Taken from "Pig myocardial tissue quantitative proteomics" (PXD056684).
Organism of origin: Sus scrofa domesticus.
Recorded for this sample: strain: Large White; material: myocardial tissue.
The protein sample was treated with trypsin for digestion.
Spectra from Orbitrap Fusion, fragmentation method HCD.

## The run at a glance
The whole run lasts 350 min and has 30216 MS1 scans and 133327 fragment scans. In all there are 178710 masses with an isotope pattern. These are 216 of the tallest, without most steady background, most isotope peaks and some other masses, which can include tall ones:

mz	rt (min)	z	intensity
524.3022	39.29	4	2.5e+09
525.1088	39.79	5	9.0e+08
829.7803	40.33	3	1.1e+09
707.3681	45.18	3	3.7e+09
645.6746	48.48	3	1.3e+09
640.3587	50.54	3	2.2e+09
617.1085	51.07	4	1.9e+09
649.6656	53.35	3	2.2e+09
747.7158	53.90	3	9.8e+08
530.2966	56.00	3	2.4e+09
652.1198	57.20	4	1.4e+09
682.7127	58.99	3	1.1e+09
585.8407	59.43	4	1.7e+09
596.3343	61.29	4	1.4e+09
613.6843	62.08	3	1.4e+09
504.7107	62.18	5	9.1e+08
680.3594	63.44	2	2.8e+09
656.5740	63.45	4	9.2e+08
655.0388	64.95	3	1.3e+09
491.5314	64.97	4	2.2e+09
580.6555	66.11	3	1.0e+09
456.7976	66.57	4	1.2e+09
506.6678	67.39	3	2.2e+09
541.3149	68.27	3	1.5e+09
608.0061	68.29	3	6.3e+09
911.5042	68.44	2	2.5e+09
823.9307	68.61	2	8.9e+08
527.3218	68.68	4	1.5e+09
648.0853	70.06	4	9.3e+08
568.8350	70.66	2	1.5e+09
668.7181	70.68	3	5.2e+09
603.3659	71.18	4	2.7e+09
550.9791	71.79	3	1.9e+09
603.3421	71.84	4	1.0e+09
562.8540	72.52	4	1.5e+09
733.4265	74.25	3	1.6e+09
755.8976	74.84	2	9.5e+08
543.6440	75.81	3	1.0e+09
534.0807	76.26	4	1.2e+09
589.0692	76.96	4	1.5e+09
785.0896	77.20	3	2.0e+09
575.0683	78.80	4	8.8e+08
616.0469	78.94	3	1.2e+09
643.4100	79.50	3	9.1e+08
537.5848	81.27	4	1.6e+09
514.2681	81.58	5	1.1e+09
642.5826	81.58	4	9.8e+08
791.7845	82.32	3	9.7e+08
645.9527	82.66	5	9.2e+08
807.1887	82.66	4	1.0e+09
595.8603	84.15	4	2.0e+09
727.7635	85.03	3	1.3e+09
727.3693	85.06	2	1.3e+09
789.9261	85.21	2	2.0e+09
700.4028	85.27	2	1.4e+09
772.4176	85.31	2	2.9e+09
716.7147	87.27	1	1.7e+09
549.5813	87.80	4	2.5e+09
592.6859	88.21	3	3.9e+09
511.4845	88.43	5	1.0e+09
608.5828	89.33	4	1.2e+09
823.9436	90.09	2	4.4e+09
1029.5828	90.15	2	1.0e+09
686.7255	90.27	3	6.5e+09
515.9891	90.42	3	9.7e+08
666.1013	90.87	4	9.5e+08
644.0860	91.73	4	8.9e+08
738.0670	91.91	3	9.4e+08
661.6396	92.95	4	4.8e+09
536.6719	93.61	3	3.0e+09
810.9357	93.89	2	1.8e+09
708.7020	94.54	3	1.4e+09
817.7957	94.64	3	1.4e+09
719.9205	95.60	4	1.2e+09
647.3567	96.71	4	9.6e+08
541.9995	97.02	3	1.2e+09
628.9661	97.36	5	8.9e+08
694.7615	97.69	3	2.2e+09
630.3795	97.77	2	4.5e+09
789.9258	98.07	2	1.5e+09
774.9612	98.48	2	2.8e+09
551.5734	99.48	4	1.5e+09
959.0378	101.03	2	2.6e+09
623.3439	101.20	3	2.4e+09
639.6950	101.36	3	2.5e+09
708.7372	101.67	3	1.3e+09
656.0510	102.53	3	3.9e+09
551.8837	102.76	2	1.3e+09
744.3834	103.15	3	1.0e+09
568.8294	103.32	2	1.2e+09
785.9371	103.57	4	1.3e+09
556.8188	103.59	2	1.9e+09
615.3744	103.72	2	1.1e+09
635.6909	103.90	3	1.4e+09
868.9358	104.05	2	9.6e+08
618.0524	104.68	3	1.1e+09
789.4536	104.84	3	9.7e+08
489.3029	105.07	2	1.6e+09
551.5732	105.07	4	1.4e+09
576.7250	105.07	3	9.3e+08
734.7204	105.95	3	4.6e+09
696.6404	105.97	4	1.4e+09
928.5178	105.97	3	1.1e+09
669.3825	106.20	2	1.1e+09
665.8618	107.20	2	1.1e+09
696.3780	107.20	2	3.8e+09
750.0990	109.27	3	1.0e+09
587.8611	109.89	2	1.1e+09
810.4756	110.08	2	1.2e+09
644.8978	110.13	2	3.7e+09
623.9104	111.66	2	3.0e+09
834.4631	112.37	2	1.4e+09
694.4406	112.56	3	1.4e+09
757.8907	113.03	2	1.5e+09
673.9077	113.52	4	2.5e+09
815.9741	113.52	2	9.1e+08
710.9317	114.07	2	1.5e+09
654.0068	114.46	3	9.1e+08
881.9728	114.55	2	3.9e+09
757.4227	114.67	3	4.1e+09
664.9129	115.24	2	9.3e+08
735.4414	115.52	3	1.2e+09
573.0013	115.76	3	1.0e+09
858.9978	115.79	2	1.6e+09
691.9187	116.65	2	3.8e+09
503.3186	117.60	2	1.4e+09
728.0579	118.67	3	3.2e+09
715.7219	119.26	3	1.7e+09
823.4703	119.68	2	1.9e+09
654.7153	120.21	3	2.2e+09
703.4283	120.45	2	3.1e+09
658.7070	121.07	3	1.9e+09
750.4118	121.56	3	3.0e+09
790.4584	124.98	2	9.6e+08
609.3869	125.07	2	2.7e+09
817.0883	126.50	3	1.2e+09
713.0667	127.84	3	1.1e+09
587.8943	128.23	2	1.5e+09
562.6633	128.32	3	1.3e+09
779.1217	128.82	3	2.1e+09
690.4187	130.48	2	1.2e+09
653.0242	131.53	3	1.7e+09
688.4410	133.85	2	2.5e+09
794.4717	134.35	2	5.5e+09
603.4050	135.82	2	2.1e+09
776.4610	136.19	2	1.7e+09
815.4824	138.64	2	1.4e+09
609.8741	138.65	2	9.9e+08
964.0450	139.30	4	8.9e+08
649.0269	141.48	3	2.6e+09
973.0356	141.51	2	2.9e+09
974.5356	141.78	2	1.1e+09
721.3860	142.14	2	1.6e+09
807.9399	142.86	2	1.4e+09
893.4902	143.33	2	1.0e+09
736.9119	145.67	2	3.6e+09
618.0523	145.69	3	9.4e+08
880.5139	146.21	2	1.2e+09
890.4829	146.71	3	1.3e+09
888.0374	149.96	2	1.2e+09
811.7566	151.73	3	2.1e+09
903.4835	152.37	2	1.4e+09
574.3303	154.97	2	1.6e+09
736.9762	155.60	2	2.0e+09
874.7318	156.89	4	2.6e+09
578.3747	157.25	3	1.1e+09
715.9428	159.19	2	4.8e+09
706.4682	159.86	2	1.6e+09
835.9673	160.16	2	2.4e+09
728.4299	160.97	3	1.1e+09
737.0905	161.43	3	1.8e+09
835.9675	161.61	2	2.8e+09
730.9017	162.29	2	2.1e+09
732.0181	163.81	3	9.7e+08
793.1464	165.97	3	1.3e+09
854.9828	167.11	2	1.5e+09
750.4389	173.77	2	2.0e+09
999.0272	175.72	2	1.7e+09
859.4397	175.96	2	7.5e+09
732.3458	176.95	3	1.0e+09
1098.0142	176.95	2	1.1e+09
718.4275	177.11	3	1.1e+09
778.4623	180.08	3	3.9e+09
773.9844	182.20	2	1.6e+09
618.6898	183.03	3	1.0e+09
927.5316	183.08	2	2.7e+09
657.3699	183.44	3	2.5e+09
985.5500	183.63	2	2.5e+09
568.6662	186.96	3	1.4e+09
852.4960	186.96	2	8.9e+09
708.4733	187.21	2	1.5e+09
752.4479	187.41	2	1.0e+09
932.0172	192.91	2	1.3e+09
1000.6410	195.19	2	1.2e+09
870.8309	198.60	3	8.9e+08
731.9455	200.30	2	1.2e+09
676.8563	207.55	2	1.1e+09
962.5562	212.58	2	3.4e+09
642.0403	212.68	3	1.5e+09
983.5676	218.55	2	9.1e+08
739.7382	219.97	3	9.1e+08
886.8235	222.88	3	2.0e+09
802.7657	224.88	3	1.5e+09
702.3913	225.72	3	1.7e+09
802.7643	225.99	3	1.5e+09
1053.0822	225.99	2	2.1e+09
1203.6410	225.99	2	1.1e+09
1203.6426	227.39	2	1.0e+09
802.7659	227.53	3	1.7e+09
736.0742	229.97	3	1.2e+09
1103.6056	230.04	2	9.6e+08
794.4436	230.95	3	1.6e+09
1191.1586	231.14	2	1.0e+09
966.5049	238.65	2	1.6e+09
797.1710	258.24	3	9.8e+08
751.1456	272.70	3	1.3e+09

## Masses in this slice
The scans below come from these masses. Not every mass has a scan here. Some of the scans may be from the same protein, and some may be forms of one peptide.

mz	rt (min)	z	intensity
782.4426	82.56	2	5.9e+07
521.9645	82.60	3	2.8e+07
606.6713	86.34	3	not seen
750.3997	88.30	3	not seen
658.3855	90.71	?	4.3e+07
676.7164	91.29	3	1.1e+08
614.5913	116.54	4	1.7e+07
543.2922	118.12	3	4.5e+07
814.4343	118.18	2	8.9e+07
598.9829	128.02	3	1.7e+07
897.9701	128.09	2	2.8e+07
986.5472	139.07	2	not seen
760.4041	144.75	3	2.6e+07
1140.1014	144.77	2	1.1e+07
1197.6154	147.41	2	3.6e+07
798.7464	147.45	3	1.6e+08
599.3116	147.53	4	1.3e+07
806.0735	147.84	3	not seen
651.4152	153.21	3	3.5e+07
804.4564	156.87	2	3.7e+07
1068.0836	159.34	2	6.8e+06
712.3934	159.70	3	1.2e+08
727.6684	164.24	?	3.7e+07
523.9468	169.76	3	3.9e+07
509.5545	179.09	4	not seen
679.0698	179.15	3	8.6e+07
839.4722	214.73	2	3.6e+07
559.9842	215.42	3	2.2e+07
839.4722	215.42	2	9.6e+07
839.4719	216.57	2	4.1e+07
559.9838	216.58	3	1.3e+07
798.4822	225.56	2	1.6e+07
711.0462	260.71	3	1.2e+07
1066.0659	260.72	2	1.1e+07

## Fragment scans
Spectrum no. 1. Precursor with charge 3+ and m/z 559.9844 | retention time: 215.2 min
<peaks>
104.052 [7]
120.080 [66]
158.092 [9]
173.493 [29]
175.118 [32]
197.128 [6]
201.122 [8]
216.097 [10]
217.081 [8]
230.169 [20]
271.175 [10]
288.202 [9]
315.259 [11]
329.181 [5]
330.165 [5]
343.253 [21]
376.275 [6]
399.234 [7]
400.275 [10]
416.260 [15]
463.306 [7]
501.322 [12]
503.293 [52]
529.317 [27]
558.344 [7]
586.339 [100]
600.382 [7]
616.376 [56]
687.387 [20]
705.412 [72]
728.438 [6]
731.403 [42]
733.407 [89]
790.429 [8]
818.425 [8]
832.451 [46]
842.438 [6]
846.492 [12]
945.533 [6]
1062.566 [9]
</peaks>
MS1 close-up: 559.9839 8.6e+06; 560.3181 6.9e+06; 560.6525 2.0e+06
Identified fragments: 175.118 is y1, 288.202 is y2, 416.260 is y3, 503.293 is y4, 616.376 is y5, 731.403 is y6, 832.451 is y7, 945.533 is y8, 343.253 is b1, 400.275 is b2, 529.317 is b3, 586.339 is b4, 733.407 is b5, 846.492 is b6, 1062.566 is b8, 158.092 is y1-NH3, 271.175 is y2-NH3, 399.234 is y3-NH3, 315.259 is a1, 501.322 is a3, 558.344 is a4, 705.412 is a5, 201.122 is internal LS, 216.097 is internal SQ, 217.081 is internal TD, 329.181 is internal LSQ, 330.165 is internal LTD, 120.080 is F immonium, 230.169 is intact tag
Peptide matches:
  [TMT6plex]-IGEGFLTDLSQLR - 99%

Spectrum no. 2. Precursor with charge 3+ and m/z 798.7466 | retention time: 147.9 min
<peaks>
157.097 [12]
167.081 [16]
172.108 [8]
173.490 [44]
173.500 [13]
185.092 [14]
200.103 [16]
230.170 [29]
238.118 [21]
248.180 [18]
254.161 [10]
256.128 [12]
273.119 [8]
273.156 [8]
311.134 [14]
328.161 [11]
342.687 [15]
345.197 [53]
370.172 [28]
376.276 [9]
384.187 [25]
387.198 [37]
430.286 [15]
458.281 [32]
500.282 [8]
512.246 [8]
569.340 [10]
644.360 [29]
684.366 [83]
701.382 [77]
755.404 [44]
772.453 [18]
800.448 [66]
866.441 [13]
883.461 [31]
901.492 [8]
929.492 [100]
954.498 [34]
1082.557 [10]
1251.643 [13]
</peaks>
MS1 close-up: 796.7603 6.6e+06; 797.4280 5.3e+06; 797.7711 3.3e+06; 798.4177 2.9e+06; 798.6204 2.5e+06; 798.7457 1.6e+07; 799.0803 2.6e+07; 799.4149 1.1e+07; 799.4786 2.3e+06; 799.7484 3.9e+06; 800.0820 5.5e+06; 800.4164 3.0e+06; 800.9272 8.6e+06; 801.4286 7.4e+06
Identified fragments: 387.198 is y3, 500.282 is y4, 684.366 is y6, 342.687 is y6++, 755.404 is y7, 883.461 is y8, 954.498 is y9, 1082.557 is y10, 345.197 is b1, 458.281 is b2, 644.360 is b3, 701.382 is b4, 800.448 is b5, 929.492 is b6, 273.119 is y2-NH3, 370.172 is y3-NH3, 866.441 is y8-NH3, 430.286 is a2, 772.453 is a5, 901.492 is a6, 157.097 is internal GV, 167.081 is internal PS-H2O, 172.108 is internal AQ-CO, 185.092 is internal PS, 200.103 is internal AQ, 238.118 is internal PSA-H2O, 254.161 is internal PR, 256.128 is internal PSA, 328.161 is internal AQQ, 384.187 is internal PSAQ, 512.246 is internal PSAQQ, 230.170 is intact tag
Peptide matches:
  [TMT6plex]-DIWGVEPSAQQAQAPSLPRD - 99%

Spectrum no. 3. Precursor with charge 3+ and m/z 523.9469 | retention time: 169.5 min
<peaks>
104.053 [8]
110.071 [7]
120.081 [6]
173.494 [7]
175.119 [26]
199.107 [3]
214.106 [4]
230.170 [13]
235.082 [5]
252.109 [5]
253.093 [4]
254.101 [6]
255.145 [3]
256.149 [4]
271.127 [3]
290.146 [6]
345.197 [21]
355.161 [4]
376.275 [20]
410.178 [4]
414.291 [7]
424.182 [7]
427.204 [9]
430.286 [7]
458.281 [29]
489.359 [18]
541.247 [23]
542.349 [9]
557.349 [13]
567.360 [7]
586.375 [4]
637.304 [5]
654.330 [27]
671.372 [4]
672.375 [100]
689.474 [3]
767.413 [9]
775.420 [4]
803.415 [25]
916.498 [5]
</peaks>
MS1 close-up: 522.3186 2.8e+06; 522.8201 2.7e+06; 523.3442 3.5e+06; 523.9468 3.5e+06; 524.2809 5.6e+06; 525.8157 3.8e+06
Identified fragments: 175.119 is y1, 290.146 is y2, 427.204 is y3, 214.106 is y3++, 541.247 is y4, 271.127 is y4++, 654.330 is y5, 767.413 is y6, 345.197 is b1, 458.281 is b2, 557.349 is b3, 672.375 is b4, 803.415 is b5, 916.498 is b6, 410.178 is y3-NH3, 637.304 is y5-NH3, 430.286 is a2, 775.420 is a5, 252.109 is internal NH, 253.093 is internal HD, 104.053 is M immonium, 110.071 is H immonium, 230.170 is intact tag
Peptide matches:
  [TMT6plex]-DLVDMLLNHDR - 99%

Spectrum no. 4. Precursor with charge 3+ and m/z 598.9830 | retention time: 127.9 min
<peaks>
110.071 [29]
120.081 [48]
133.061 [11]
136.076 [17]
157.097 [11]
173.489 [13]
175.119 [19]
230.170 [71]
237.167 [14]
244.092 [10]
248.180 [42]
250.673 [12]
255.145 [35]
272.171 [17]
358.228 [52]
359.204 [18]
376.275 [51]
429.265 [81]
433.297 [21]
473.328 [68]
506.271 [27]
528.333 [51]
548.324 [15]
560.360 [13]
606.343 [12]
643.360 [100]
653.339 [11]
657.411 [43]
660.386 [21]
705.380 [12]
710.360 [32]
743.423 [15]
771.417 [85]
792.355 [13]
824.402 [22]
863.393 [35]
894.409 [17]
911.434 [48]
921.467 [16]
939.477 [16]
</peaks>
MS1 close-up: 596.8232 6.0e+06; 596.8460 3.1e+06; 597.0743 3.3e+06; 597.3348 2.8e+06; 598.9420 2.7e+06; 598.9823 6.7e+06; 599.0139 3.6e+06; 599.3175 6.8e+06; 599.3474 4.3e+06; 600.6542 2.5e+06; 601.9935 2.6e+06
Identified fragments: 175.119 is y1, 272.171 is y2, 359.204 is y3, 506.271 is y4, 653.339 is y5, 710.360 is y6, 824.402 is y7, 911.434 is y8, 358.228 is b1, 429.265 is b2, 528.333 is b3, 643.360 is b4, 771.417 is b5, 255.145 is y2-NH3, 894.409 is y8-NH3, 743.423 is a5, 244.092 is internal DQ, 120.081 is F immonium, 230.170 is intact tag
Peptide matches:
  [TMT6plex]-QAVDQISNGFFSPR - 99%
Apparently also in the isolation window: [TMT6plex]-IM[Oxidation]NTFSVVPSPK[TMT6plex]/3 at m/z 598.68, with 376.275 is y1, 473.328 is y2, 560.360 is y3, 657.411 is y4, 705.380 is b4, 939.477 is b6

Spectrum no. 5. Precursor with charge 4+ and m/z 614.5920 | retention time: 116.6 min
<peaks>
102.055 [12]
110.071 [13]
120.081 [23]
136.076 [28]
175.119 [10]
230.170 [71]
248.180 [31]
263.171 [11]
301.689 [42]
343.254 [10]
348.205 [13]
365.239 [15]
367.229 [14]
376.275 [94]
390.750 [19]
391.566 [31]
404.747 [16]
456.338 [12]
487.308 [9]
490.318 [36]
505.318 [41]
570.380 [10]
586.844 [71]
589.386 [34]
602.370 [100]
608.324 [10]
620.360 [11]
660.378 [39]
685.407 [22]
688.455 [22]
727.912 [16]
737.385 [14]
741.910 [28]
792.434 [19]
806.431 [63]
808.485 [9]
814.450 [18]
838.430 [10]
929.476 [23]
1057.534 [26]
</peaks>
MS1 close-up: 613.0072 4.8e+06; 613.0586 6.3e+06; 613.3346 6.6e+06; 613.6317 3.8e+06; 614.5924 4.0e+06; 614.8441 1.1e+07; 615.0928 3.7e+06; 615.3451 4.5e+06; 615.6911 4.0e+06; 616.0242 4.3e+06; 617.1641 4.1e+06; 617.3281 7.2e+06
Identified fragments: 376.275 is y1, 505.318 is y2, 602.370 is y3, 301.689 is y3++, 367.229 is b1, 586.844 is b6++, 391.566 is b6+++, 660.378 is b7++, 741.910 is b8++, 806.431 is b9++, 487.308 is y2-H2O, 620.360 is internal FK[TMT6plex]D, 102.055 is E immonium, 110.071 is H immonium, 120.081 is F immonium, 136.076 is Y immonium, 230.170 is intact tag
Peptide matches:
  [TMT6plex]-HSVFK[TMT6plex]DFYELEPEK[TMT6plex] - 99%

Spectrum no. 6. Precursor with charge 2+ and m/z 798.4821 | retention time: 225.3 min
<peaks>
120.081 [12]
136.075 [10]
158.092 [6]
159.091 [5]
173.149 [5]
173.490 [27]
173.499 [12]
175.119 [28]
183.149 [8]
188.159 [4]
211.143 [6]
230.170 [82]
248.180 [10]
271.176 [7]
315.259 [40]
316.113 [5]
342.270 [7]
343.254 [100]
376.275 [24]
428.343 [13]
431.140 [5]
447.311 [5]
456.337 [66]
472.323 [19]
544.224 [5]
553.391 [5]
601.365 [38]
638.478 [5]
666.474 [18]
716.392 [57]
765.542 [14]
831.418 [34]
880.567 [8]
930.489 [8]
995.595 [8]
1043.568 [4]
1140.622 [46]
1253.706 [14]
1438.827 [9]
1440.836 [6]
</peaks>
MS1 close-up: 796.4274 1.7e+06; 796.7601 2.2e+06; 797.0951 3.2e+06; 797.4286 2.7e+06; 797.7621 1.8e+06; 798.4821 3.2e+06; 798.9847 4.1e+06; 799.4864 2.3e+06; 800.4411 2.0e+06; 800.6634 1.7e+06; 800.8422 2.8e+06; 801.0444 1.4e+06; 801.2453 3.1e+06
Identified fragments: 175.119 is y1, 472.323 is y4, 601.365 is y5, 716.392 is y6, 831.418 is y7, 930.489 is y8, 1043.568 is y9, 1140.622 is y10, 1253.706 is y11, 343.254 is b1, 456.337 is b2, 553.391 is b3, 666.474 is b4, 765.542 is b5, 880.567 is b6, 995.595 is b7, 158.092 is y1-NH3, 271.176 is y2-NH3, 315.259 is a1, 428.343 is a2, 638.478 is a4, 183.149 is internal LP-CO, 211.143 is internal LP, 316.113 is internal DEA, 431.140 is internal N[Deamidated]DEA, 230.170 is intact tag
Peptide matches:
  [TMT6plex]-LLPLVN[Deamidated]DEALIR - 99%

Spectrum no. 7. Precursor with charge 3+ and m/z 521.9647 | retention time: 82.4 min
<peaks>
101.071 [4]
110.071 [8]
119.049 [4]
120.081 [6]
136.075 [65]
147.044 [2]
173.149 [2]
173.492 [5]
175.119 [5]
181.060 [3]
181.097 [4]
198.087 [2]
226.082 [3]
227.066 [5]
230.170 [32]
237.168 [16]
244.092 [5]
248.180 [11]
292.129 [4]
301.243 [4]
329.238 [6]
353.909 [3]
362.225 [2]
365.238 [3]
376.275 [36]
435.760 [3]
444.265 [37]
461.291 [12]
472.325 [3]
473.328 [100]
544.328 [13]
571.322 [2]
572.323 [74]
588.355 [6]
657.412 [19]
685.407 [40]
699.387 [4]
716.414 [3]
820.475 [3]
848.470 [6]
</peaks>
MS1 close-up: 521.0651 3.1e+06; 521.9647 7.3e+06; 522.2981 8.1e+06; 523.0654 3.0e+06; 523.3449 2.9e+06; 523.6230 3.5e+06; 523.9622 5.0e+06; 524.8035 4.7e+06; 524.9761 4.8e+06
Identified fragments: 376.275 is y1, 473.328 is y2, 237.168 is y2++, 588.355 is y3, 716.414 is y4, 329.238 is b1, 444.265 is b2, 572.323 is b3, 685.407 is b4, 848.470 is b5, 571.322 is y3-NH3, 699.387 is y4-NH3, 301.243 is a1, 544.328 is a3, 657.412 is a4, 820.475 is a5, 244.092 is internal DQ, 292.129 is internal YQ, 101.071 is Q immonium, 136.075 is Y immonium, 230.170 is intact tag
Peptide matches:
  [TMT6plex]-VDQLYQDPK[TMT6plex] - 99%

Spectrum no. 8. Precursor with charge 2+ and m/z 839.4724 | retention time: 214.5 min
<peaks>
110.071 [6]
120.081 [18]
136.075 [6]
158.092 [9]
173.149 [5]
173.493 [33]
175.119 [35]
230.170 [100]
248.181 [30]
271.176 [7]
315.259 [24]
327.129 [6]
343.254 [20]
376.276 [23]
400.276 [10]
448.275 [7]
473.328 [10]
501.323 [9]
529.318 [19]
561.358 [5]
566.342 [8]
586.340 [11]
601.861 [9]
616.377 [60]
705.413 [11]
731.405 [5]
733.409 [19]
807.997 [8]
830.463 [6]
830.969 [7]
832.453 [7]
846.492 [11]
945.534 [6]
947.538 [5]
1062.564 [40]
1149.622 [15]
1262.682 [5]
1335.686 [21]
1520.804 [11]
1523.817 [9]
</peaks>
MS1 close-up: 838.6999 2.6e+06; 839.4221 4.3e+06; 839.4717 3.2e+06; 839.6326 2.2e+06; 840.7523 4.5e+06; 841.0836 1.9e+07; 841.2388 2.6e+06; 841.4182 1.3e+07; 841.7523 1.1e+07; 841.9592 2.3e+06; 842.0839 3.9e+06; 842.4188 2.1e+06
Same neutral mass as scan 1, in a different charge state. Recurring here: that scan's b5, b6, b8, y1, y5, y6, y7 and y8.
Identified fragments: 175.119 is y1, 616.377 is y5, 731.405 is y6, 832.453 is y7, 945.534 is y8, 1149.622 is y10, 1335.686 is y12, 343.254 is b1, 400.276 is b2, 529.318 is b3, 586.340 is b4, 733.409 is b5, 846.492 is b6, 947.538 is b7, 1062.564 is b8, 1262.682 is b10, 158.092 is y1-NH3, 271.176 is y2-NH3, 315.259 is a1, 501.323 is a3, 705.413 is a5, 830.463 is parent-H2O++, 120.081 is F immonium, 230.170 is intact tag, 830.969 is parent-H2O++ isotope
Peptide matches:
  [TMT6plex]-IGEGFLTDLSQLR - 99%

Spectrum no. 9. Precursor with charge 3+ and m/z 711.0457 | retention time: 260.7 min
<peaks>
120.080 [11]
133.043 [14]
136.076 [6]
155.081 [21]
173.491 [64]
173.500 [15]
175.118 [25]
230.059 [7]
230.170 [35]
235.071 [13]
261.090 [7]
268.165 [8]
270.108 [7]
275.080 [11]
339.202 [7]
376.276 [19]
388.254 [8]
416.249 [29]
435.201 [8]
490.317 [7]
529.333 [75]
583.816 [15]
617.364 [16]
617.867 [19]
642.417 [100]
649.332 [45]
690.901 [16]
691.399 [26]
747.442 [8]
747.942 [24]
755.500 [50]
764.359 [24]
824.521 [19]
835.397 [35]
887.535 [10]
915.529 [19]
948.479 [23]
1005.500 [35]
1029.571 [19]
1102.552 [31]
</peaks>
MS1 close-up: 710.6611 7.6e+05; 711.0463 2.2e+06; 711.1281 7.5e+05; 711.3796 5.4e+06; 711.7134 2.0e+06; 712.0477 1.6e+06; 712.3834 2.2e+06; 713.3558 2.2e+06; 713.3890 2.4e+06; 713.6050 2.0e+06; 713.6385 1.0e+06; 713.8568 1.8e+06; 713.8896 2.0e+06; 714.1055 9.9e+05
Identified fragments: 175.118 is y1, 435.201 is y3, 649.332 is y5, 764.359 is y6, 835.397 is y7, 948.479 is y8, 1005.500 is y9, 1102.552 is y10, 416.249 is b1, 529.333 is b2, 642.417 is b3, 755.500 is b4, 915.529 is b5, 1029.571 is b6, 388.254 is a1, 887.535 is a5, 155.081 is internal PG, 261.090 is internal ME, 268.165 is internal PGL, 275.080 is internal C[Carbamidomethyl]N, 339.202 is internal PGLA, 133.043 is C(cam) immonium, 230.170 is intact tag
Peptide matches:
  [TMT6plex]-WLLLC[Carbamidomethyl]NPGLADTIMER - 99%

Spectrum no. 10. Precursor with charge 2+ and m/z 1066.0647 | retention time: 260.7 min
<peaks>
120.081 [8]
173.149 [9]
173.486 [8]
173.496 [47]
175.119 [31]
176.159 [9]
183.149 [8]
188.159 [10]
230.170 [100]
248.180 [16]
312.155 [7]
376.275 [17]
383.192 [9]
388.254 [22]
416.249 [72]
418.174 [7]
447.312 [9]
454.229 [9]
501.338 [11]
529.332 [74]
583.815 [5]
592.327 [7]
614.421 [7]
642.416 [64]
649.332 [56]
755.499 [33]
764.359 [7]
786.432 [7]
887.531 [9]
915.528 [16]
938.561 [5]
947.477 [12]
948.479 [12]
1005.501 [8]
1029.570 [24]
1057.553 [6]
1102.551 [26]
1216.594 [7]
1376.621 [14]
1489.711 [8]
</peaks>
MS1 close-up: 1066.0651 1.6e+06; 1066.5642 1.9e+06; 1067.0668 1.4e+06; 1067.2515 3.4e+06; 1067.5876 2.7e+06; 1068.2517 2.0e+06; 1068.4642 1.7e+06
Same neutral mass as scan 9, at another charge and at about the same time. The peaks in common include scan 9's b5, b6, y1, y5, y6, y8, y9 and y10.
Identified fragments: 175.119 is y1, 649.332 is y5, 764.359 is y6, 948.479 is y8, 1005.501 is y9, 1102.551 is y10, 1216.594 is y11, 1376.621 is y12, 1489.711 is y13, 416.249 is b1, 529.332 is b2, 642.416 is b3, 755.499 is b4, 915.528 is b5, 1029.570 is b6, 418.174 is y3-NH3, 388.254 is a1, 501.338 is a2, 614.421 is a3, 887.531 is a5, 1057.553 is parent-NH3++, 454.229 is internal PGLAD, 230.170 is intact tag
Peptide matches:
  [TMT6plex]-WLLLC[Carbamidomethyl]NPGLADTIMER - 99%

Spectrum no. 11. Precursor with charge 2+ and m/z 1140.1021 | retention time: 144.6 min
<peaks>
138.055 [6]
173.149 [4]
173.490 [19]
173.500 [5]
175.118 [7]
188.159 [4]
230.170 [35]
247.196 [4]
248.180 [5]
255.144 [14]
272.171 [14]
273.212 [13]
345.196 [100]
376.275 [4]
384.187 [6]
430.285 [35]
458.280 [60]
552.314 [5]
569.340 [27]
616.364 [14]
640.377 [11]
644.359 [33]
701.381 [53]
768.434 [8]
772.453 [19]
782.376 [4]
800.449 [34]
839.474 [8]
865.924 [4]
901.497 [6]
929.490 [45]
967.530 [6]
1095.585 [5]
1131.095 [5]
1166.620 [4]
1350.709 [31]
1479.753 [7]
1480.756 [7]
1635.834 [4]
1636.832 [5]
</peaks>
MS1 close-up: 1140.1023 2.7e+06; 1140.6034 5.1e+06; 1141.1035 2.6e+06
Relative to scan 2, this peptide measures about 115.03 Da lighter. The peaks in common include that scan's b1, b2, b3, b4, b5 and b6. Shifted by that mass: scan 2's y3 to 272.171 (y2 here), y6 to 569.340 (y5 here), y7 to 640.377 (y6 here), y8 to 768.434 (y7 here), y9 to 839.474 (y8 here).
Identified fragments: 175.118 is y1, 272.171 is y2, 569.340 is y5, 640.377 is y6, 768.434 is y7, 839.474 is y8, 967.530 is y9, 1095.585 is y10, 1166.620 is y11, 1350.709 is y13, 1479.753 is y14, 1635.834 is y16, 345.196 is b1, 458.280 is b2, 644.359 is b3, 701.381 is b4, 800.449 is b5, 929.490 is b6, 255.144 is y2-NH3, 552.314 is y5-NH3, 430.285 is a2, 616.364 is a3, 772.453 is a5, 901.497 is a6, 1131.095 is parent-H2O++, 384.187 is internal PSAQ, 230.170 is intact tag, 1480.756 is y14 isotope, 1636.832 is y16 isotope
Peptide matches:
  [TMT6plex]-DIWGVEPSAQQAQAPSLPR - 99%

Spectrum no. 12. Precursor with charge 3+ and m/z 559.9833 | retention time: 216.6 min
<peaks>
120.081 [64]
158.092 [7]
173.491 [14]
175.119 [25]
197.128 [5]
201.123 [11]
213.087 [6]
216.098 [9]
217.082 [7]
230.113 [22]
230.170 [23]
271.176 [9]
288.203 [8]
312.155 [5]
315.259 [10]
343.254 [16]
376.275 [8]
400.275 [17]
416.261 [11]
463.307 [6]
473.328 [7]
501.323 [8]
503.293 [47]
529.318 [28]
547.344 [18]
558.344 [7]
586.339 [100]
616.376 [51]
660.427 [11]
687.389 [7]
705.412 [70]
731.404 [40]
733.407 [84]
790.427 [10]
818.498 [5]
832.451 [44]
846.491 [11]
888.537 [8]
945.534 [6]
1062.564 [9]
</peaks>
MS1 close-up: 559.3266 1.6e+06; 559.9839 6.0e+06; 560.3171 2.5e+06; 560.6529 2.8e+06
Same neutral mass as scan 8, at another charge, but 2 min later. Recurring here: scan 8's b5, b6, b8, y1, y5, y6, y7 and y8.
Identified fragments: 175.119 is y1, 288.203 is y2, 416.261 is y3, 503.293 is y4, 616.376 is y5, 731.404 is y6, 832.451 is y7, 945.534 is y8, 343.254 is b1, 400.275 is b2, 529.318 is b3, 586.339 is b4, 733.407 is b5, 846.491 is b6, 1062.564 is b8, 158.092 is y1-NH3, 271.176 is y2-NH3, 315.259 is a1, 501.323 is a3, 558.344 is a4, 705.412 is a5, 818.498 is a6, 201.123 is internal LS, 216.098 is internal SQ, 217.082 is internal TD, 120.081 is F immonium, 230.170 is intact tag
Peptide matches:
  [TMT6plex]-IGEGFLTDLSQLR - 99%

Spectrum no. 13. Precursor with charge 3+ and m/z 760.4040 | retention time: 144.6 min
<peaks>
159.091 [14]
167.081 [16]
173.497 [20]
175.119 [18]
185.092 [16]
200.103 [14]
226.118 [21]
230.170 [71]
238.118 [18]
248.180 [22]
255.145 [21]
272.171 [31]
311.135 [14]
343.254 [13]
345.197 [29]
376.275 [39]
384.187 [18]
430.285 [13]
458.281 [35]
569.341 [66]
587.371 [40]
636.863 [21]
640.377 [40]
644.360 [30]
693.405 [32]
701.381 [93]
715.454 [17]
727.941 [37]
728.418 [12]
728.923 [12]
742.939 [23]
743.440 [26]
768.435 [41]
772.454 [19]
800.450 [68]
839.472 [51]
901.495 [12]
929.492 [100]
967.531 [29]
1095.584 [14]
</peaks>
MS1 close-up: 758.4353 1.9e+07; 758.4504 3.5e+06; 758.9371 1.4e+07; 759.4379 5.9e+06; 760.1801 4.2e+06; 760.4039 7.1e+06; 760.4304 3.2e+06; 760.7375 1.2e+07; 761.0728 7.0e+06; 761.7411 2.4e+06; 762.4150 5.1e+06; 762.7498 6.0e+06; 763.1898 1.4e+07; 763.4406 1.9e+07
The same neutral mass as scan 11, in a different charge state and at about the same time. Recurring here: scan 11's y1, y2, y5, y6, y7, y8, y9 and y10.
Identified fragments: 175.119 is y1, 272.171 is y2, 569.341 is y5, 640.377 is y6, 768.435 is y7, 839.472 is y8, 967.531 is y9, 1095.584 is y10, 345.197 is b1, 458.281 is b2, 644.360 is b3, 701.381 is b4, 800.450 is b5, 929.492 is b6, 255.145 is y2-NH3, 430.285 is a2, 772.454 is a5, 901.495 is a6, 167.081 is internal PS-H2O, 185.092 is internal PS, 200.103 is internal AQ, 384.187 is internal PSAQ, 159.091 is W immonium, 230.170 is intact tag
Peptide matches:
  [TMT6plex]-DIWGVEPSAQQAQAPSLPR - 99%

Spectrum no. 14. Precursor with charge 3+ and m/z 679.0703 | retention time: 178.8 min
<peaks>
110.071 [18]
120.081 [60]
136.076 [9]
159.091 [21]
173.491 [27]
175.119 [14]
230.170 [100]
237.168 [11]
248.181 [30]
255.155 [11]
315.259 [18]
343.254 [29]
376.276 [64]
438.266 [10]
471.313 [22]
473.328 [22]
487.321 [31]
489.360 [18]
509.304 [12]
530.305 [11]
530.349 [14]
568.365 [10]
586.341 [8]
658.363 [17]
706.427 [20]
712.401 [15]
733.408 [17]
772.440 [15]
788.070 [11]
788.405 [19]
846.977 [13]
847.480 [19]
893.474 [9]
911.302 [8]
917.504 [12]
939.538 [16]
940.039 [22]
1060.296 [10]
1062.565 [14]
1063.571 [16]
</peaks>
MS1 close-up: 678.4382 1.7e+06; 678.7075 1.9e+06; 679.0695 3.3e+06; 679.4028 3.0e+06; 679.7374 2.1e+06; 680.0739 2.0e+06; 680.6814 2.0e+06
Against scan 1, the neutral mass is about 357.26 Da heavier. Shared peaks include that scan's b1, b4, b5 and b8.
Identified fragments: 376.276 is y1, 487.321 is y6++, 846.977 is y13++, 343.254 is b1, 586.341 is b4, 733.408 is b5, 1062.565 is b8, 315.259 is a1, 120.081 is F immonium, 230.170 is intact tag, 847.480 is y13++ isotope, 1063.571 is b8 isotope
Peptide matches:
  [TMT6plex]-IGEGFLTDLSQLRK[TMT6plex] - 90%

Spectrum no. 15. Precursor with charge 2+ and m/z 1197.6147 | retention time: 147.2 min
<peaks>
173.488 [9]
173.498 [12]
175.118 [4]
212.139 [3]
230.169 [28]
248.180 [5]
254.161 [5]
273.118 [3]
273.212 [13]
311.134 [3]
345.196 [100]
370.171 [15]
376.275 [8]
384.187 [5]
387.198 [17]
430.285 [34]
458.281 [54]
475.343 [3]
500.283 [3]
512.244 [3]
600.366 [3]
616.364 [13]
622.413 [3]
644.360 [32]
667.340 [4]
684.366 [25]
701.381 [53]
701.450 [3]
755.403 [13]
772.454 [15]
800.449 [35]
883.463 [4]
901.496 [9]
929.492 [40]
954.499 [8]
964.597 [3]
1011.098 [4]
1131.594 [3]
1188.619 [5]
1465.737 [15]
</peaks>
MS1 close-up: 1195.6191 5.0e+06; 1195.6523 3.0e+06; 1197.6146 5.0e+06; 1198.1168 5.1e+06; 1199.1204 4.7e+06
The same neutral mass as scan 2, at another charge. Recurring here: scan 2's b5, b6, y3, y4, y6, y7, y8 and y9.
Identified fragments: 387.198 is y3, 500.283 is y4, 684.366 is y6, 755.403 is y7, 883.463 is y8, 954.499 is y9, 1465.737 is y14, 345.196 is b1, 458.281 is b2, 644.360 is b3, 701.381 is b4, 800.449 is b5, 929.492 is b6, 273.118 is y2-NH3, 370.171 is y3-NH3, 667.340 is y6-NH3, 430.285 is a2, 616.364 is a3, 772.454 is a5, 901.496 is a6, 1188.619 is parent-H2O++, 254.161 is internal PR, 384.187 is internal PSAQ, 512.244 is internal PSAQQ, 230.169 is intact tag
Peptide matches:
  [TMT6plex]-DIWGVEPSAQQAQAPSLPRD - 99%

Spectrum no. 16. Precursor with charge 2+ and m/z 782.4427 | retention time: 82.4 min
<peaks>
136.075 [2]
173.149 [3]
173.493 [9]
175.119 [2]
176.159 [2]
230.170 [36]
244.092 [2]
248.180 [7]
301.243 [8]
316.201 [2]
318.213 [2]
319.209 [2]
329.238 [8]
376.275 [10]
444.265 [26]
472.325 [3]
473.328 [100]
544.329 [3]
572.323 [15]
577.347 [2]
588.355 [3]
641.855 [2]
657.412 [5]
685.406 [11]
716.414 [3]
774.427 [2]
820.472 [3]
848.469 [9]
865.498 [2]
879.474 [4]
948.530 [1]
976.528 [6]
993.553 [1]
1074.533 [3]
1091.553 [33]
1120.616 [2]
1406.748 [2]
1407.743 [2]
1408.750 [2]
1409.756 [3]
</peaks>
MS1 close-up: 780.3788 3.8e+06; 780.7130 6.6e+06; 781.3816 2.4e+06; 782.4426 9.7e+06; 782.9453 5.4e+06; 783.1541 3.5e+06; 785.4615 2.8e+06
The same neutral mass as scan 7, in a different charge state and at about the same time. Recurring here: that scan's b2, b3, b4, b5, y1, y2, y3 and y4.
Identified fragments: 376.275 is y1, 473.328 is y2, 588.355 is y3, 716.414 is y4, 879.474 is y5, 1120.616 is y7, 329.238 is b1, 444.265 is b2, 572.323 is b3, 685.406 is b4, 848.469 is b5, 976.528 is b6, 1091.553 is b7, 1074.533 is b7-NH3, 301.243 is a1, 544.329 is a3, 657.412 is a4, 820.472 is a5, 948.530 is a6, 244.092 is internal DQ, 136.075 is Y immonium, 230.170 is intact tag
Peptide matches:
  [TMT6plex]-VDQLYQDPK[TMT6plex] - 99%

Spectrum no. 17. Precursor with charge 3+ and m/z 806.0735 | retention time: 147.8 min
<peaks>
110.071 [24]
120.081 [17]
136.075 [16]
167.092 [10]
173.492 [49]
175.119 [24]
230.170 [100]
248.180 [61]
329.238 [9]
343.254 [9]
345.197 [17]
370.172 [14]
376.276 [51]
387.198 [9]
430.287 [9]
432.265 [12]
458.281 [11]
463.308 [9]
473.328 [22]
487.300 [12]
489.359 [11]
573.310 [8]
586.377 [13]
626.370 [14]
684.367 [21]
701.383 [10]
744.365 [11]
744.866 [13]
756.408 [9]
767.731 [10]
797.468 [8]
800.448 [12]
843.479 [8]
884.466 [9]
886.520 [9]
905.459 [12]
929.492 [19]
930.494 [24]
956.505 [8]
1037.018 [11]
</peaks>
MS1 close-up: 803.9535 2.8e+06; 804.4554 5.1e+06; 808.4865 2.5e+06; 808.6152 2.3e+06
Identified fragments: none made
Peptide matches: unknown

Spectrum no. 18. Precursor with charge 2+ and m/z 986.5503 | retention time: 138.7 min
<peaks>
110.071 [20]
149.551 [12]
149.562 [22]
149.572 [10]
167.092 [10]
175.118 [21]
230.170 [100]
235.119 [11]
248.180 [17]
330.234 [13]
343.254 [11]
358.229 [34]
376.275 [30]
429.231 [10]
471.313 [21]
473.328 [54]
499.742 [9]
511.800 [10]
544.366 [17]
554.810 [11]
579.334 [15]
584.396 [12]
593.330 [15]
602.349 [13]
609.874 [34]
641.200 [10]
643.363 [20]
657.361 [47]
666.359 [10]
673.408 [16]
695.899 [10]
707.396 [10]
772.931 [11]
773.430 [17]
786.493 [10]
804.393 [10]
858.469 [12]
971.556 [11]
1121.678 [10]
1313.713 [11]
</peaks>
Identified fragments: 175.118 is y1, 666.359 is y5, 358.229 is b1, 471.313 is b2, 584.396 is b3, 858.469 is b5, 971.556 is b6, 554.810 is b7++, 330.234 is a1, 110.071 is H immonium, 230.170 is intact tag
Peptide matches:
  [TMT6plex]-QLLNC[Carbamidomethyl]LHVVTLYNR - 99%

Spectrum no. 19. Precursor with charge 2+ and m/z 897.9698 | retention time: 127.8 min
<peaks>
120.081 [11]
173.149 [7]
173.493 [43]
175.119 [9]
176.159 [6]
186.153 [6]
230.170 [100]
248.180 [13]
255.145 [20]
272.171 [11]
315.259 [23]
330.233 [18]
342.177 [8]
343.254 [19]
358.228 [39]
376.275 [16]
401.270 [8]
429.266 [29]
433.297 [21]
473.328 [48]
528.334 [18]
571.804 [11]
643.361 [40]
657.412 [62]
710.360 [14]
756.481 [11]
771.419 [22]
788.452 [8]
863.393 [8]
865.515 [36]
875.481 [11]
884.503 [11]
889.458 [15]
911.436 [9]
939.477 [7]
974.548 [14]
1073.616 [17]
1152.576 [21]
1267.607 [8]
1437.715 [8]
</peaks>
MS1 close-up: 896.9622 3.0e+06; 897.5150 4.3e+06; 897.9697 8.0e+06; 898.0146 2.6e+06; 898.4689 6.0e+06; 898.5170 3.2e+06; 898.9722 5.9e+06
Same neutral mass as scan 4, at another charge and at about the same time. Recurring here: scan 4's b2, b3, b4, b5, y1, y2, y6 and y8.
Identified fragments: 175.119 is y1, 272.171 is y2, 710.360 is y6, 911.436 is y8, 1152.576 is y10, 1267.607 is y11, 1437.715 is y13, 358.228 is b1, 429.266 is b2, 528.334 is b3, 643.361 is b4, 771.419 is b5, 884.503 is b6, 255.145 is y2-NH3, 342.177 is y3-NH3, 330.233 is a1, 401.270 is a2, 889.458 is parent-NH3++, 120.081 is F immonium, 230.170 is intact tag
Peptide matches:
  [TMT6plex]-QAVDQISNGFFSPR - 99%

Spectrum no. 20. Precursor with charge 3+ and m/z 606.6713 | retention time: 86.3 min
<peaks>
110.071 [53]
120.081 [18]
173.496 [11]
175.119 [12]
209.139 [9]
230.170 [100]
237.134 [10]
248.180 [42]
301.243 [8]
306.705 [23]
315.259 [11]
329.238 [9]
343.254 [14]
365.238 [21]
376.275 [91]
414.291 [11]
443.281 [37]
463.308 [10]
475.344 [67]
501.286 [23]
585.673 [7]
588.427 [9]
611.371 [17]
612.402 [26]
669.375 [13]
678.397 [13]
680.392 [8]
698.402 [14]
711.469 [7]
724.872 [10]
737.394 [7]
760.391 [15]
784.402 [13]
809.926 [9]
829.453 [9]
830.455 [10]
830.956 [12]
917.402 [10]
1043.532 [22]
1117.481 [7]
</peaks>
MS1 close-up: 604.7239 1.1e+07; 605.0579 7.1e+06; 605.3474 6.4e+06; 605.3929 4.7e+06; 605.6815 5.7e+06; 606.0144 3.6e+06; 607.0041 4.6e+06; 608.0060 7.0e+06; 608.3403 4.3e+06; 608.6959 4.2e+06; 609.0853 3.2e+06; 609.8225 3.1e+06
Identified fragments: 376.275 is y1, 475.344 is y2, 612.402 is y3, 306.705 is y3++, 711.469 is y4, 329.238 is b1, 443.281 is b2, 611.371 is b4, 698.402 is b5, 680.392 is b5-H2O, 1043.532 is b8-CH4SO, 301.243 is a1, 209.139 is internal VH-CO, 237.134 is internal VH, 110.071 is H immonium, 120.081 is F immonium, 230.170 is intact tag
Peptide matches:
  [TMT6plex]-VNPASM[Oxidation]FDVHVK[TMT6plex] - 99%

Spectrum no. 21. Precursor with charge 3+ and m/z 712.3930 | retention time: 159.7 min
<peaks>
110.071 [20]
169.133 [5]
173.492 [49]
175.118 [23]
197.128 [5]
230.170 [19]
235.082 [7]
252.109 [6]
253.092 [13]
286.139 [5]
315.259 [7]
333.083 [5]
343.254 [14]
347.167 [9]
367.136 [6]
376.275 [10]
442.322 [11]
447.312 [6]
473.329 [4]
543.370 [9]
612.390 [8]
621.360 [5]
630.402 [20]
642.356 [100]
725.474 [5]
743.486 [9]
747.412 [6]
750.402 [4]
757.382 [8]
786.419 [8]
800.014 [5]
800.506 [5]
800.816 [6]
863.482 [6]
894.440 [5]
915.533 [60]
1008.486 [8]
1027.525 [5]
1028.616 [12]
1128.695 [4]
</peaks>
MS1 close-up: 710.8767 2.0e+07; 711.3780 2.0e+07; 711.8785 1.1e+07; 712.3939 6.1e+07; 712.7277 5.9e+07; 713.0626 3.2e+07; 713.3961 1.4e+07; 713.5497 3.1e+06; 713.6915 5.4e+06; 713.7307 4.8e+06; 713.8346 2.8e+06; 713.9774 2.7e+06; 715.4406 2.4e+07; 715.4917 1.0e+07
Identified fragments: 175.118 is y1, 347.167 is y3, 642.356 is y6, 757.382 is y7, 894.440 is y8, 1008.486 is y9, 343.254 is b1, 442.322 is b2, 543.370 is b3, 630.402 is b4, 743.486 is b5, 800.506 is b6, 915.533 is b7, 1028.616 is b8, 747.412 is b12++, 612.390 is b4-H2O, 725.474 is b5-H2O, 315.259 is a1, 169.133 is internal PV-CO, 197.128 is internal PV, 252.109 is internal NH, 253.092 is internal HD, 286.139 is internal IGD, 367.136 is internal NHD, 110.071 is H immonium, 230.170 is intact tag
Peptide matches:
  [TMT6plex]-LVTSIGDIVNHDPVVGDR - 99%

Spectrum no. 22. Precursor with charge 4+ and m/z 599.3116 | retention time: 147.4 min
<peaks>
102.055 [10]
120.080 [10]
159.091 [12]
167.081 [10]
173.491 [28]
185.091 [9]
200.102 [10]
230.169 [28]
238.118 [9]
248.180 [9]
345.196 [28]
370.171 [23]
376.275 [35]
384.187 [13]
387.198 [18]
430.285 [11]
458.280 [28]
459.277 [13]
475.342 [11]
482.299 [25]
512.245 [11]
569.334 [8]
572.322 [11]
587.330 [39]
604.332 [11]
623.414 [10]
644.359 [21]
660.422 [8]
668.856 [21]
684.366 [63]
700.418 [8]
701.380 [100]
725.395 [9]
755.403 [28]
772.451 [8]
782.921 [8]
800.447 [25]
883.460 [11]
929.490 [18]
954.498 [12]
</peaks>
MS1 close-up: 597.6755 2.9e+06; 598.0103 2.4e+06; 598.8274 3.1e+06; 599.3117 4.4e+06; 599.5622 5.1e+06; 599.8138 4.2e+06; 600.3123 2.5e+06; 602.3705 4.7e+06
Same neutral mass as scan 2, in a different charge state and at about the same time. Shared peaks include that scan's b4, b5, b6, y3, y6, y7, y8 and y9.
Identified fragments: 387.198 is y3, 684.366 is y6, 755.403 is y7, 883.460 is y8, 954.498 is y9, 345.196 is b1, 458.280 is b2, 644.359 is b3, 701.380 is b4, 800.447 is b5, 929.490 is b6, 370.171 is y3-NH3, 430.285 is a2, 772.451 is a5, 167.081 is internal PS-H2O, 185.091 is internal PS, 200.102 is internal AQ, 384.187 is internal PSAQ, 512.245 is internal PSAQQ, 102.055 is E immonium, 159.091 is W immonium, 230.169 is intact tag
Peptide matches:
  [TMT6plex]-DIWGVEPSAQQAQAPSLPRD - 99%
Apparently also in the isolation window: [TMT6plex]-AGTQIENIEEDFRNGLK[TMT6plex]/4 at m/z 598.83, with 376.275 is y1, 459.277 is b3, 587.330 is b4, 660.422 is y4, 700.418 is b5

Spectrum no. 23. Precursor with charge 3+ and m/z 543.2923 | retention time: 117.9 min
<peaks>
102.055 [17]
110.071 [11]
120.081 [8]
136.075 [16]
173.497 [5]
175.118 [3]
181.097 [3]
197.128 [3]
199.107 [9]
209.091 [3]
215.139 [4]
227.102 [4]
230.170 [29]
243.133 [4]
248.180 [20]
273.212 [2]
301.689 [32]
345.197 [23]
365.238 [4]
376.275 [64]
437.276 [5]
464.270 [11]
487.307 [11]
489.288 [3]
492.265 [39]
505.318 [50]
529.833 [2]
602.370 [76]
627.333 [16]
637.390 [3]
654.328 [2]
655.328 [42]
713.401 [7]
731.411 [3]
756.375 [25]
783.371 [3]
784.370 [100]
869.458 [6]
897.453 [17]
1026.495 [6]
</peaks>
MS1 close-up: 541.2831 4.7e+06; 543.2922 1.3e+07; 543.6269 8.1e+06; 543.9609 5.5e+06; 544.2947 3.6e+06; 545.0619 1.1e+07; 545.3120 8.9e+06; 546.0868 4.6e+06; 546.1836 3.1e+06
Relative to scan 5, the neutral mass is about 827.48 Da lighter. Shared peaks include that scan's y1, y2, y3 and y3++.
Identified fragments: 376.275 is y1, 505.318 is y2, 602.370 is y3, 301.689 is y3++, 731.411 is y4, 345.197 is b1, 492.265 is b2, 655.328 is b3, 784.370 is b4, 897.453 is b5, 1026.495 is b6, 487.307 is y2-H2O, 713.401 is y4-H2O, 464.270 is a2, 627.333 is a3, 756.375 is a4, 869.458 is a5, 199.107 is internal EP-CO, 209.091 is internal EP-H2O, 215.139 is internal EL-CO, 227.102 is internal EP, 243.133 is internal EL, 102.055 is E immonium, 120.081 is F immonium, 136.075 is Y immonium, 230.170 is intact tag
Peptide matches:
  [TMT6plex]-DFYELEPEK[TMT6plex] - 99%

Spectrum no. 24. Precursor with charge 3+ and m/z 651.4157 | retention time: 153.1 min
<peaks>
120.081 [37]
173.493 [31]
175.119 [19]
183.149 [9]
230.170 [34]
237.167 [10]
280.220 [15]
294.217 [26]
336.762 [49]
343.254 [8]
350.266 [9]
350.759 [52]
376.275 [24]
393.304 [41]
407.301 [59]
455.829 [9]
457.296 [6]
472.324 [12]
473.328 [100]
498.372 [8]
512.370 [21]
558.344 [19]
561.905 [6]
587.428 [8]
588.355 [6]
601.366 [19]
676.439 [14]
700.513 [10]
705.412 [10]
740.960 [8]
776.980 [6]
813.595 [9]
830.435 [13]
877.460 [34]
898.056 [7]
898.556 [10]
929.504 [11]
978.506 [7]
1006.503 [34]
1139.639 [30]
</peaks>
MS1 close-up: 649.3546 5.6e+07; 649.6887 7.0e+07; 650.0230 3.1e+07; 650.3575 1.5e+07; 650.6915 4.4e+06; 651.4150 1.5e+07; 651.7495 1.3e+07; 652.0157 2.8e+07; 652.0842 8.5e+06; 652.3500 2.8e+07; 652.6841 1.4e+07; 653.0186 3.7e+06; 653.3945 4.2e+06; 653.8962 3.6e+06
Compared with scan 6, the neutral mass is about 356.28 Da heavier. The peaks in common include that scan's y1, y4 and y5.
Identified fragments: 175.119 is y1, 472.324 is y4, 601.366 is y5, 830.435 is y7, 929.504 is y8, 1139.639 is y10, 587.428 is b1, 294.217 is b1++, 700.513 is b2, 350.759 is b2++, 813.595 is b3, 407.301 is b3++, 455.829 is b4++, 512.370 is b5++, 561.905 is b6++, 676.439 is b8++, 740.960 is b9++, 230.170 is intact tag
Peptide matches:
  [TMT6plex]-K[TMT6plex]LLPLVNDEALIR - 99%
Apparently also in the isolation window: [TMT6plex]-LNTFGDEVFNDPK[TMT6plex]/3 at m/z 652.02, with 376.275 is y1, 457.296 is b2, 473.328 is y2, 558.344 is b3, 588.355 is y3, 705.412 is b4, 877.460 is b6, 1006.503 is b7

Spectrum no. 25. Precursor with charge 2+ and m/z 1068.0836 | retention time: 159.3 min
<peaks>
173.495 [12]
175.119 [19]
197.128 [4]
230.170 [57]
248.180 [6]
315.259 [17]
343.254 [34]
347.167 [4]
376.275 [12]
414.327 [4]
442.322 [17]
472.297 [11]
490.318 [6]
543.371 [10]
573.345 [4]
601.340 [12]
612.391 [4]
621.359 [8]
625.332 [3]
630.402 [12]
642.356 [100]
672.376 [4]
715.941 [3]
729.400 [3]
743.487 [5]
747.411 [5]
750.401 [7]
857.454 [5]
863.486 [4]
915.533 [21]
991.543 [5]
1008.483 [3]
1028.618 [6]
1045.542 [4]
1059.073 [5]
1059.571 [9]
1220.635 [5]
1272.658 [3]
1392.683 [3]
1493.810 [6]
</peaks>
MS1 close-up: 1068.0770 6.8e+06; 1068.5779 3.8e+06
The same neutral mass as scan 21, at another charge and at about the same time. Recurring here: scan 21's b5, b7, b8, b12++, y1, y3, y6 and y9.
Identified fragments: 175.119 is y1, 347.167 is y3, 642.356 is y6, 1008.483 is y9, 1220.635 is y11, 1392.683 is y13, 343.254 is b1, 442.322 is b2, 543.371 is b3, 630.402 is b4, 743.487 is b5, 915.533 is b7, 1028.618 is b8, 1493.810 is b12, 747.411 is b12++, 625.332 is y6-NH3, 612.391 is b4-H2O, 315.259 is a1, 414.327 is a2, 1059.073 is parent-H2O++, 1059.571 is parent-NH3++, 197.128 is internal PV, 230.170 is intact tag
Peptide matches:
  [TMT6plex]-LVTSIGDIVNHDPVVGDR - 99%

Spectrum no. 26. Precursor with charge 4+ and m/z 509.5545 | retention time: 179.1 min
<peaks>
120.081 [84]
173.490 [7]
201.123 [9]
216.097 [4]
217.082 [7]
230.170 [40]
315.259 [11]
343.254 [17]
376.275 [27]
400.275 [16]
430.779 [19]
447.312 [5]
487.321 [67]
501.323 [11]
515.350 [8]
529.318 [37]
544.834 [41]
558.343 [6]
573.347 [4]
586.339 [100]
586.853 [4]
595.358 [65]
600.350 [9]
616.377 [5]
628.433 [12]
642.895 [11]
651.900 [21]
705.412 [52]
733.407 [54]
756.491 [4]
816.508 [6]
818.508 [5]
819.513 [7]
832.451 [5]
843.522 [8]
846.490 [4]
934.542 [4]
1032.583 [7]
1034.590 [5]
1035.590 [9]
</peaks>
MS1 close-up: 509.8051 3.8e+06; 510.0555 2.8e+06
Same neutral mass as scan 14, at another charge and at about the same time. Recurring here: scan 14's b1, b4, b5, y1 and y6++.
Identified fragments: 376.275 is y1, 430.779 is y5++, 487.321 is y6++, 544.834 is y7++, 595.358 is y8++, 651.900 is y9++, 343.254 is b1, 400.275 is b2, 529.318 is b3, 586.339 is b4, 733.407 is b5, 846.490 is b6, 515.350 is y2-NH3, 628.433 is y3-NH3, 756.491 is y4-NH3, 843.522 is y5-NH3, 642.895 is y9-H2O++, 315.259 is a1, 501.323 is a3, 558.343 is a4, 705.412 is a5, 201.123 is internal LS, 216.097 is internal SQ, 217.082 is internal TD, 120.081 is F immonium, 230.170 is intact tag
Peptide matches:
  [TMT6plex]-IGEGFLTDLSQLRK[TMT6plex] - 99%

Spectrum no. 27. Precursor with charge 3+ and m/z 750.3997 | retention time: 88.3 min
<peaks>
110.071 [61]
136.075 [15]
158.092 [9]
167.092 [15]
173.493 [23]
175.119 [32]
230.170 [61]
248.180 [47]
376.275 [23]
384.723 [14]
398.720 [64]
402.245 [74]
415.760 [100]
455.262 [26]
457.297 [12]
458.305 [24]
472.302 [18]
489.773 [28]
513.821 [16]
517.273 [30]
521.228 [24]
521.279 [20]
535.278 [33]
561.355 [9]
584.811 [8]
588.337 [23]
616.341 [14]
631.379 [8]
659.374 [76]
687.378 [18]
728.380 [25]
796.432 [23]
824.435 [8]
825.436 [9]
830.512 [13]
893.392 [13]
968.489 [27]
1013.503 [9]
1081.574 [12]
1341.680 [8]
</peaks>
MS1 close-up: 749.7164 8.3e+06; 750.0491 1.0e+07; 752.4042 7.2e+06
Identified fragments: 175.119 is y1, 402.245 is y4, 517.273 is y5, 616.341 is y6, 687.378 is y7, 824.435 is y8, 968.489 is y10, 1081.574 is y11, 457.297 is b2, 588.337 is b3, 659.374 is b4, 796.432 is b5, 398.720 is b5++, 455.262 is b6++, 535.278 is b7++, 584.811 is b8++, 158.092 is y1-NH3, 631.379 is a4, 110.071 is H immonium, 230.170 is intact tag
Peptide matches:
  [TMT6plex]-INMAHLC[Carbamidomethyl]VIGSHAVN[Deamidated]GVAR - 99%

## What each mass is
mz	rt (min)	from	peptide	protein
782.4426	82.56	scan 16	[TMT6plex]-VDQLYQDPK[TMT6plex]	Alpha-1,4 glucan phosphorylase (A0A8D0MYY3)
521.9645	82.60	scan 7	[TMT6plex]-VDQLYQDPK[TMT6plex]	Alpha-1,4 glucan phosphorylase (A0A8D0MYY3)
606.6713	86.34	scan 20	[TMT6plex]-VNPASM[Oxidation]FDVHVK[TMT6plex]	Alpha-1,4 glucan phosphorylase (A0A8D0MYY3)
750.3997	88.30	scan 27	[TMT6plex]-INMAHLC[Carbamidomethyl]VIGSHAVN[Deamidated]GVAR	Alpha-1,4 glucan phosphorylase (A0A8D0MYY3)
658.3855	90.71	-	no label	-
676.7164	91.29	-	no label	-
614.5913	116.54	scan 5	[TMT6plex]-HSVFK[TMT6plex]DFYELEPEK[TMT6plex]	Alpha-1,4 glucan phosphorylase (A0A8D0MYY3)
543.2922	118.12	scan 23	[TMT6plex]-DFYELEPEK[TMT6plex]	Alpha-1,4 glucan phosphorylase (A0A8D0MYY3)
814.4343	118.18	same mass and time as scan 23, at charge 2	[TMT6plex]-DFYELEPEK[TMT6plex]	Alpha-1,4 glucan phosphorylase (A0A8D0MYY3)
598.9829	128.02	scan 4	[TMT6plex]-QAVDQISNGFFSPR	Alpha-1,4 glucan phosphorylase (A0A8D0MYY3)
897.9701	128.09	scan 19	[TMT6plex]-QAVDQISNGFFSPR	Alpha-1,4 glucan phosphorylase (A0A8D0MYY3)
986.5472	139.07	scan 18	[TMT6plex]-QLLNC[Carbamidomethyl]LHVVTLYNR	Alpha-1,4 glucan phosphorylase (A0A8D0MYY3)
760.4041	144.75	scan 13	[TMT6plex]-DIWGVEPSAQQAQAPSLPR	Alpha-1,4 glucan phosphorylase (A0A8D0MYY3)
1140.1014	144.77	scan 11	[TMT6plex]-DIWGVEPSAQQAQAPSLPR	Alpha-1,4 glucan phosphorylase (A0A8D0MYY3)
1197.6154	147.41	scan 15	[TMT6plex]-DIWGVEPSAQQAQAPSLPRD	Alpha-1,4 glucan phosphorylase (A0A8D0MYY3)
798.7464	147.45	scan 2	[TMT6plex]-DIWGVEPSAQQAQAPSLPRD	Alpha-1,4 glucan phosphorylase (A0A8D0MYY3)
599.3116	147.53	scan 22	[TMT6plex]-DIWGVEPSAQQAQAPSLPRD	Alpha-1,4 glucan phosphorylase (A0A8D0MYY3)
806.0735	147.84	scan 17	no label	-
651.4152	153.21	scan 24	[TMT6plex]-K[TMT6plex]LLPLVNDEALIR	Alpha-1,4 glucan phosphorylase (A0A8D0MYY3)
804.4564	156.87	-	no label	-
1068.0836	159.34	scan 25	[TMT6plex]-LVTSIGDIVNHDPVVGDR	Alpha-1,4 glucan phosphorylase (A0A8D0MYY3)
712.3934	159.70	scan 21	[TMT6plex]-LVTSIGDIVNHDPVVGDR	Alpha-1,4 glucan phosphorylase (A0A8D0MYY3)
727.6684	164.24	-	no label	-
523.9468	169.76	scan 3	[TMT6plex]-DLVDMLLNHDR	Alpha-1,4 glucan phosphorylase (A0A8D0MYY3)
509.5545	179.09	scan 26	[TMT6plex]-IGEGFLTDLSQLRK[TMT6plex]	Alpha-1,4 glucan phosphorylase (A0A8D0MYY3)
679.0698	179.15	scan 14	[TMT6plex]-IGEGFLTDLSQLRK[TMT6plex]	Alpha-1,4 glucan phosphorylase (A0A8D0MYY3)
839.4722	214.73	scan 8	[TMT6plex]-IGEGFLTDLSQLR	Alpha-1,4 glucan phosphorylase (A0A8D0MYY3)
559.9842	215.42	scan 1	[TMT6plex]-IGEGFLTDLSQLR	Alpha-1,4 glucan phosphorylase (A0A8D0MYY3)
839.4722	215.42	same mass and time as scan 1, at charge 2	[TMT6plex]-IGEGFLTDLSQLR	Alpha-1,4 glucan phosphorylase (A0A8D0MYY3)
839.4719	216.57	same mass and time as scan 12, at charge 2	[TMT6plex]-IGEGFLTDLSQLR	Alpha-1,4 glucan phosphorylase (A0A8D0MYY3)
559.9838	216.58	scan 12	[TMT6plex]-IGEGFLTDLSQLR	Alpha-1,4 glucan phosphorylase (A0A8D0MYY3)
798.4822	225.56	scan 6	[TMT6plex]-LLPLVN[Deamidated]DEALIR	Alpha-1,4 glucan phosphorylase (A0A8D0MYY3)
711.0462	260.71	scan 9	[TMT6plex]-WLLLC[Carbamidomethyl]NPGLADTIMER	Alpha-1,4 glucan phosphorylase (A0A8D0MYY3)
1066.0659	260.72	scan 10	[TMT6plex]-WLLLC[Carbamidomethyl]NPGLADTIMER	Alpha-1,4 glucan phosphorylase (A0A8D0MYY3)

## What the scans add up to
- Scans 1, 2, 3, 4, 5, 6, 7, 8, 9, 10, 11, 12, 13, 14, 15, 16, 18, 19, 20, 21, 22, 23, 24, 25, 26 and 27: 16 peptides of Alpha-1,4 glucan phosphorylase (A0A8D0MYY3). These scans cover residues 406-424, 432-445, 458-499, 524-535, 543-556, 589-606, 707-720, 727-737, 754-762 and 790-809 of its 809 residues.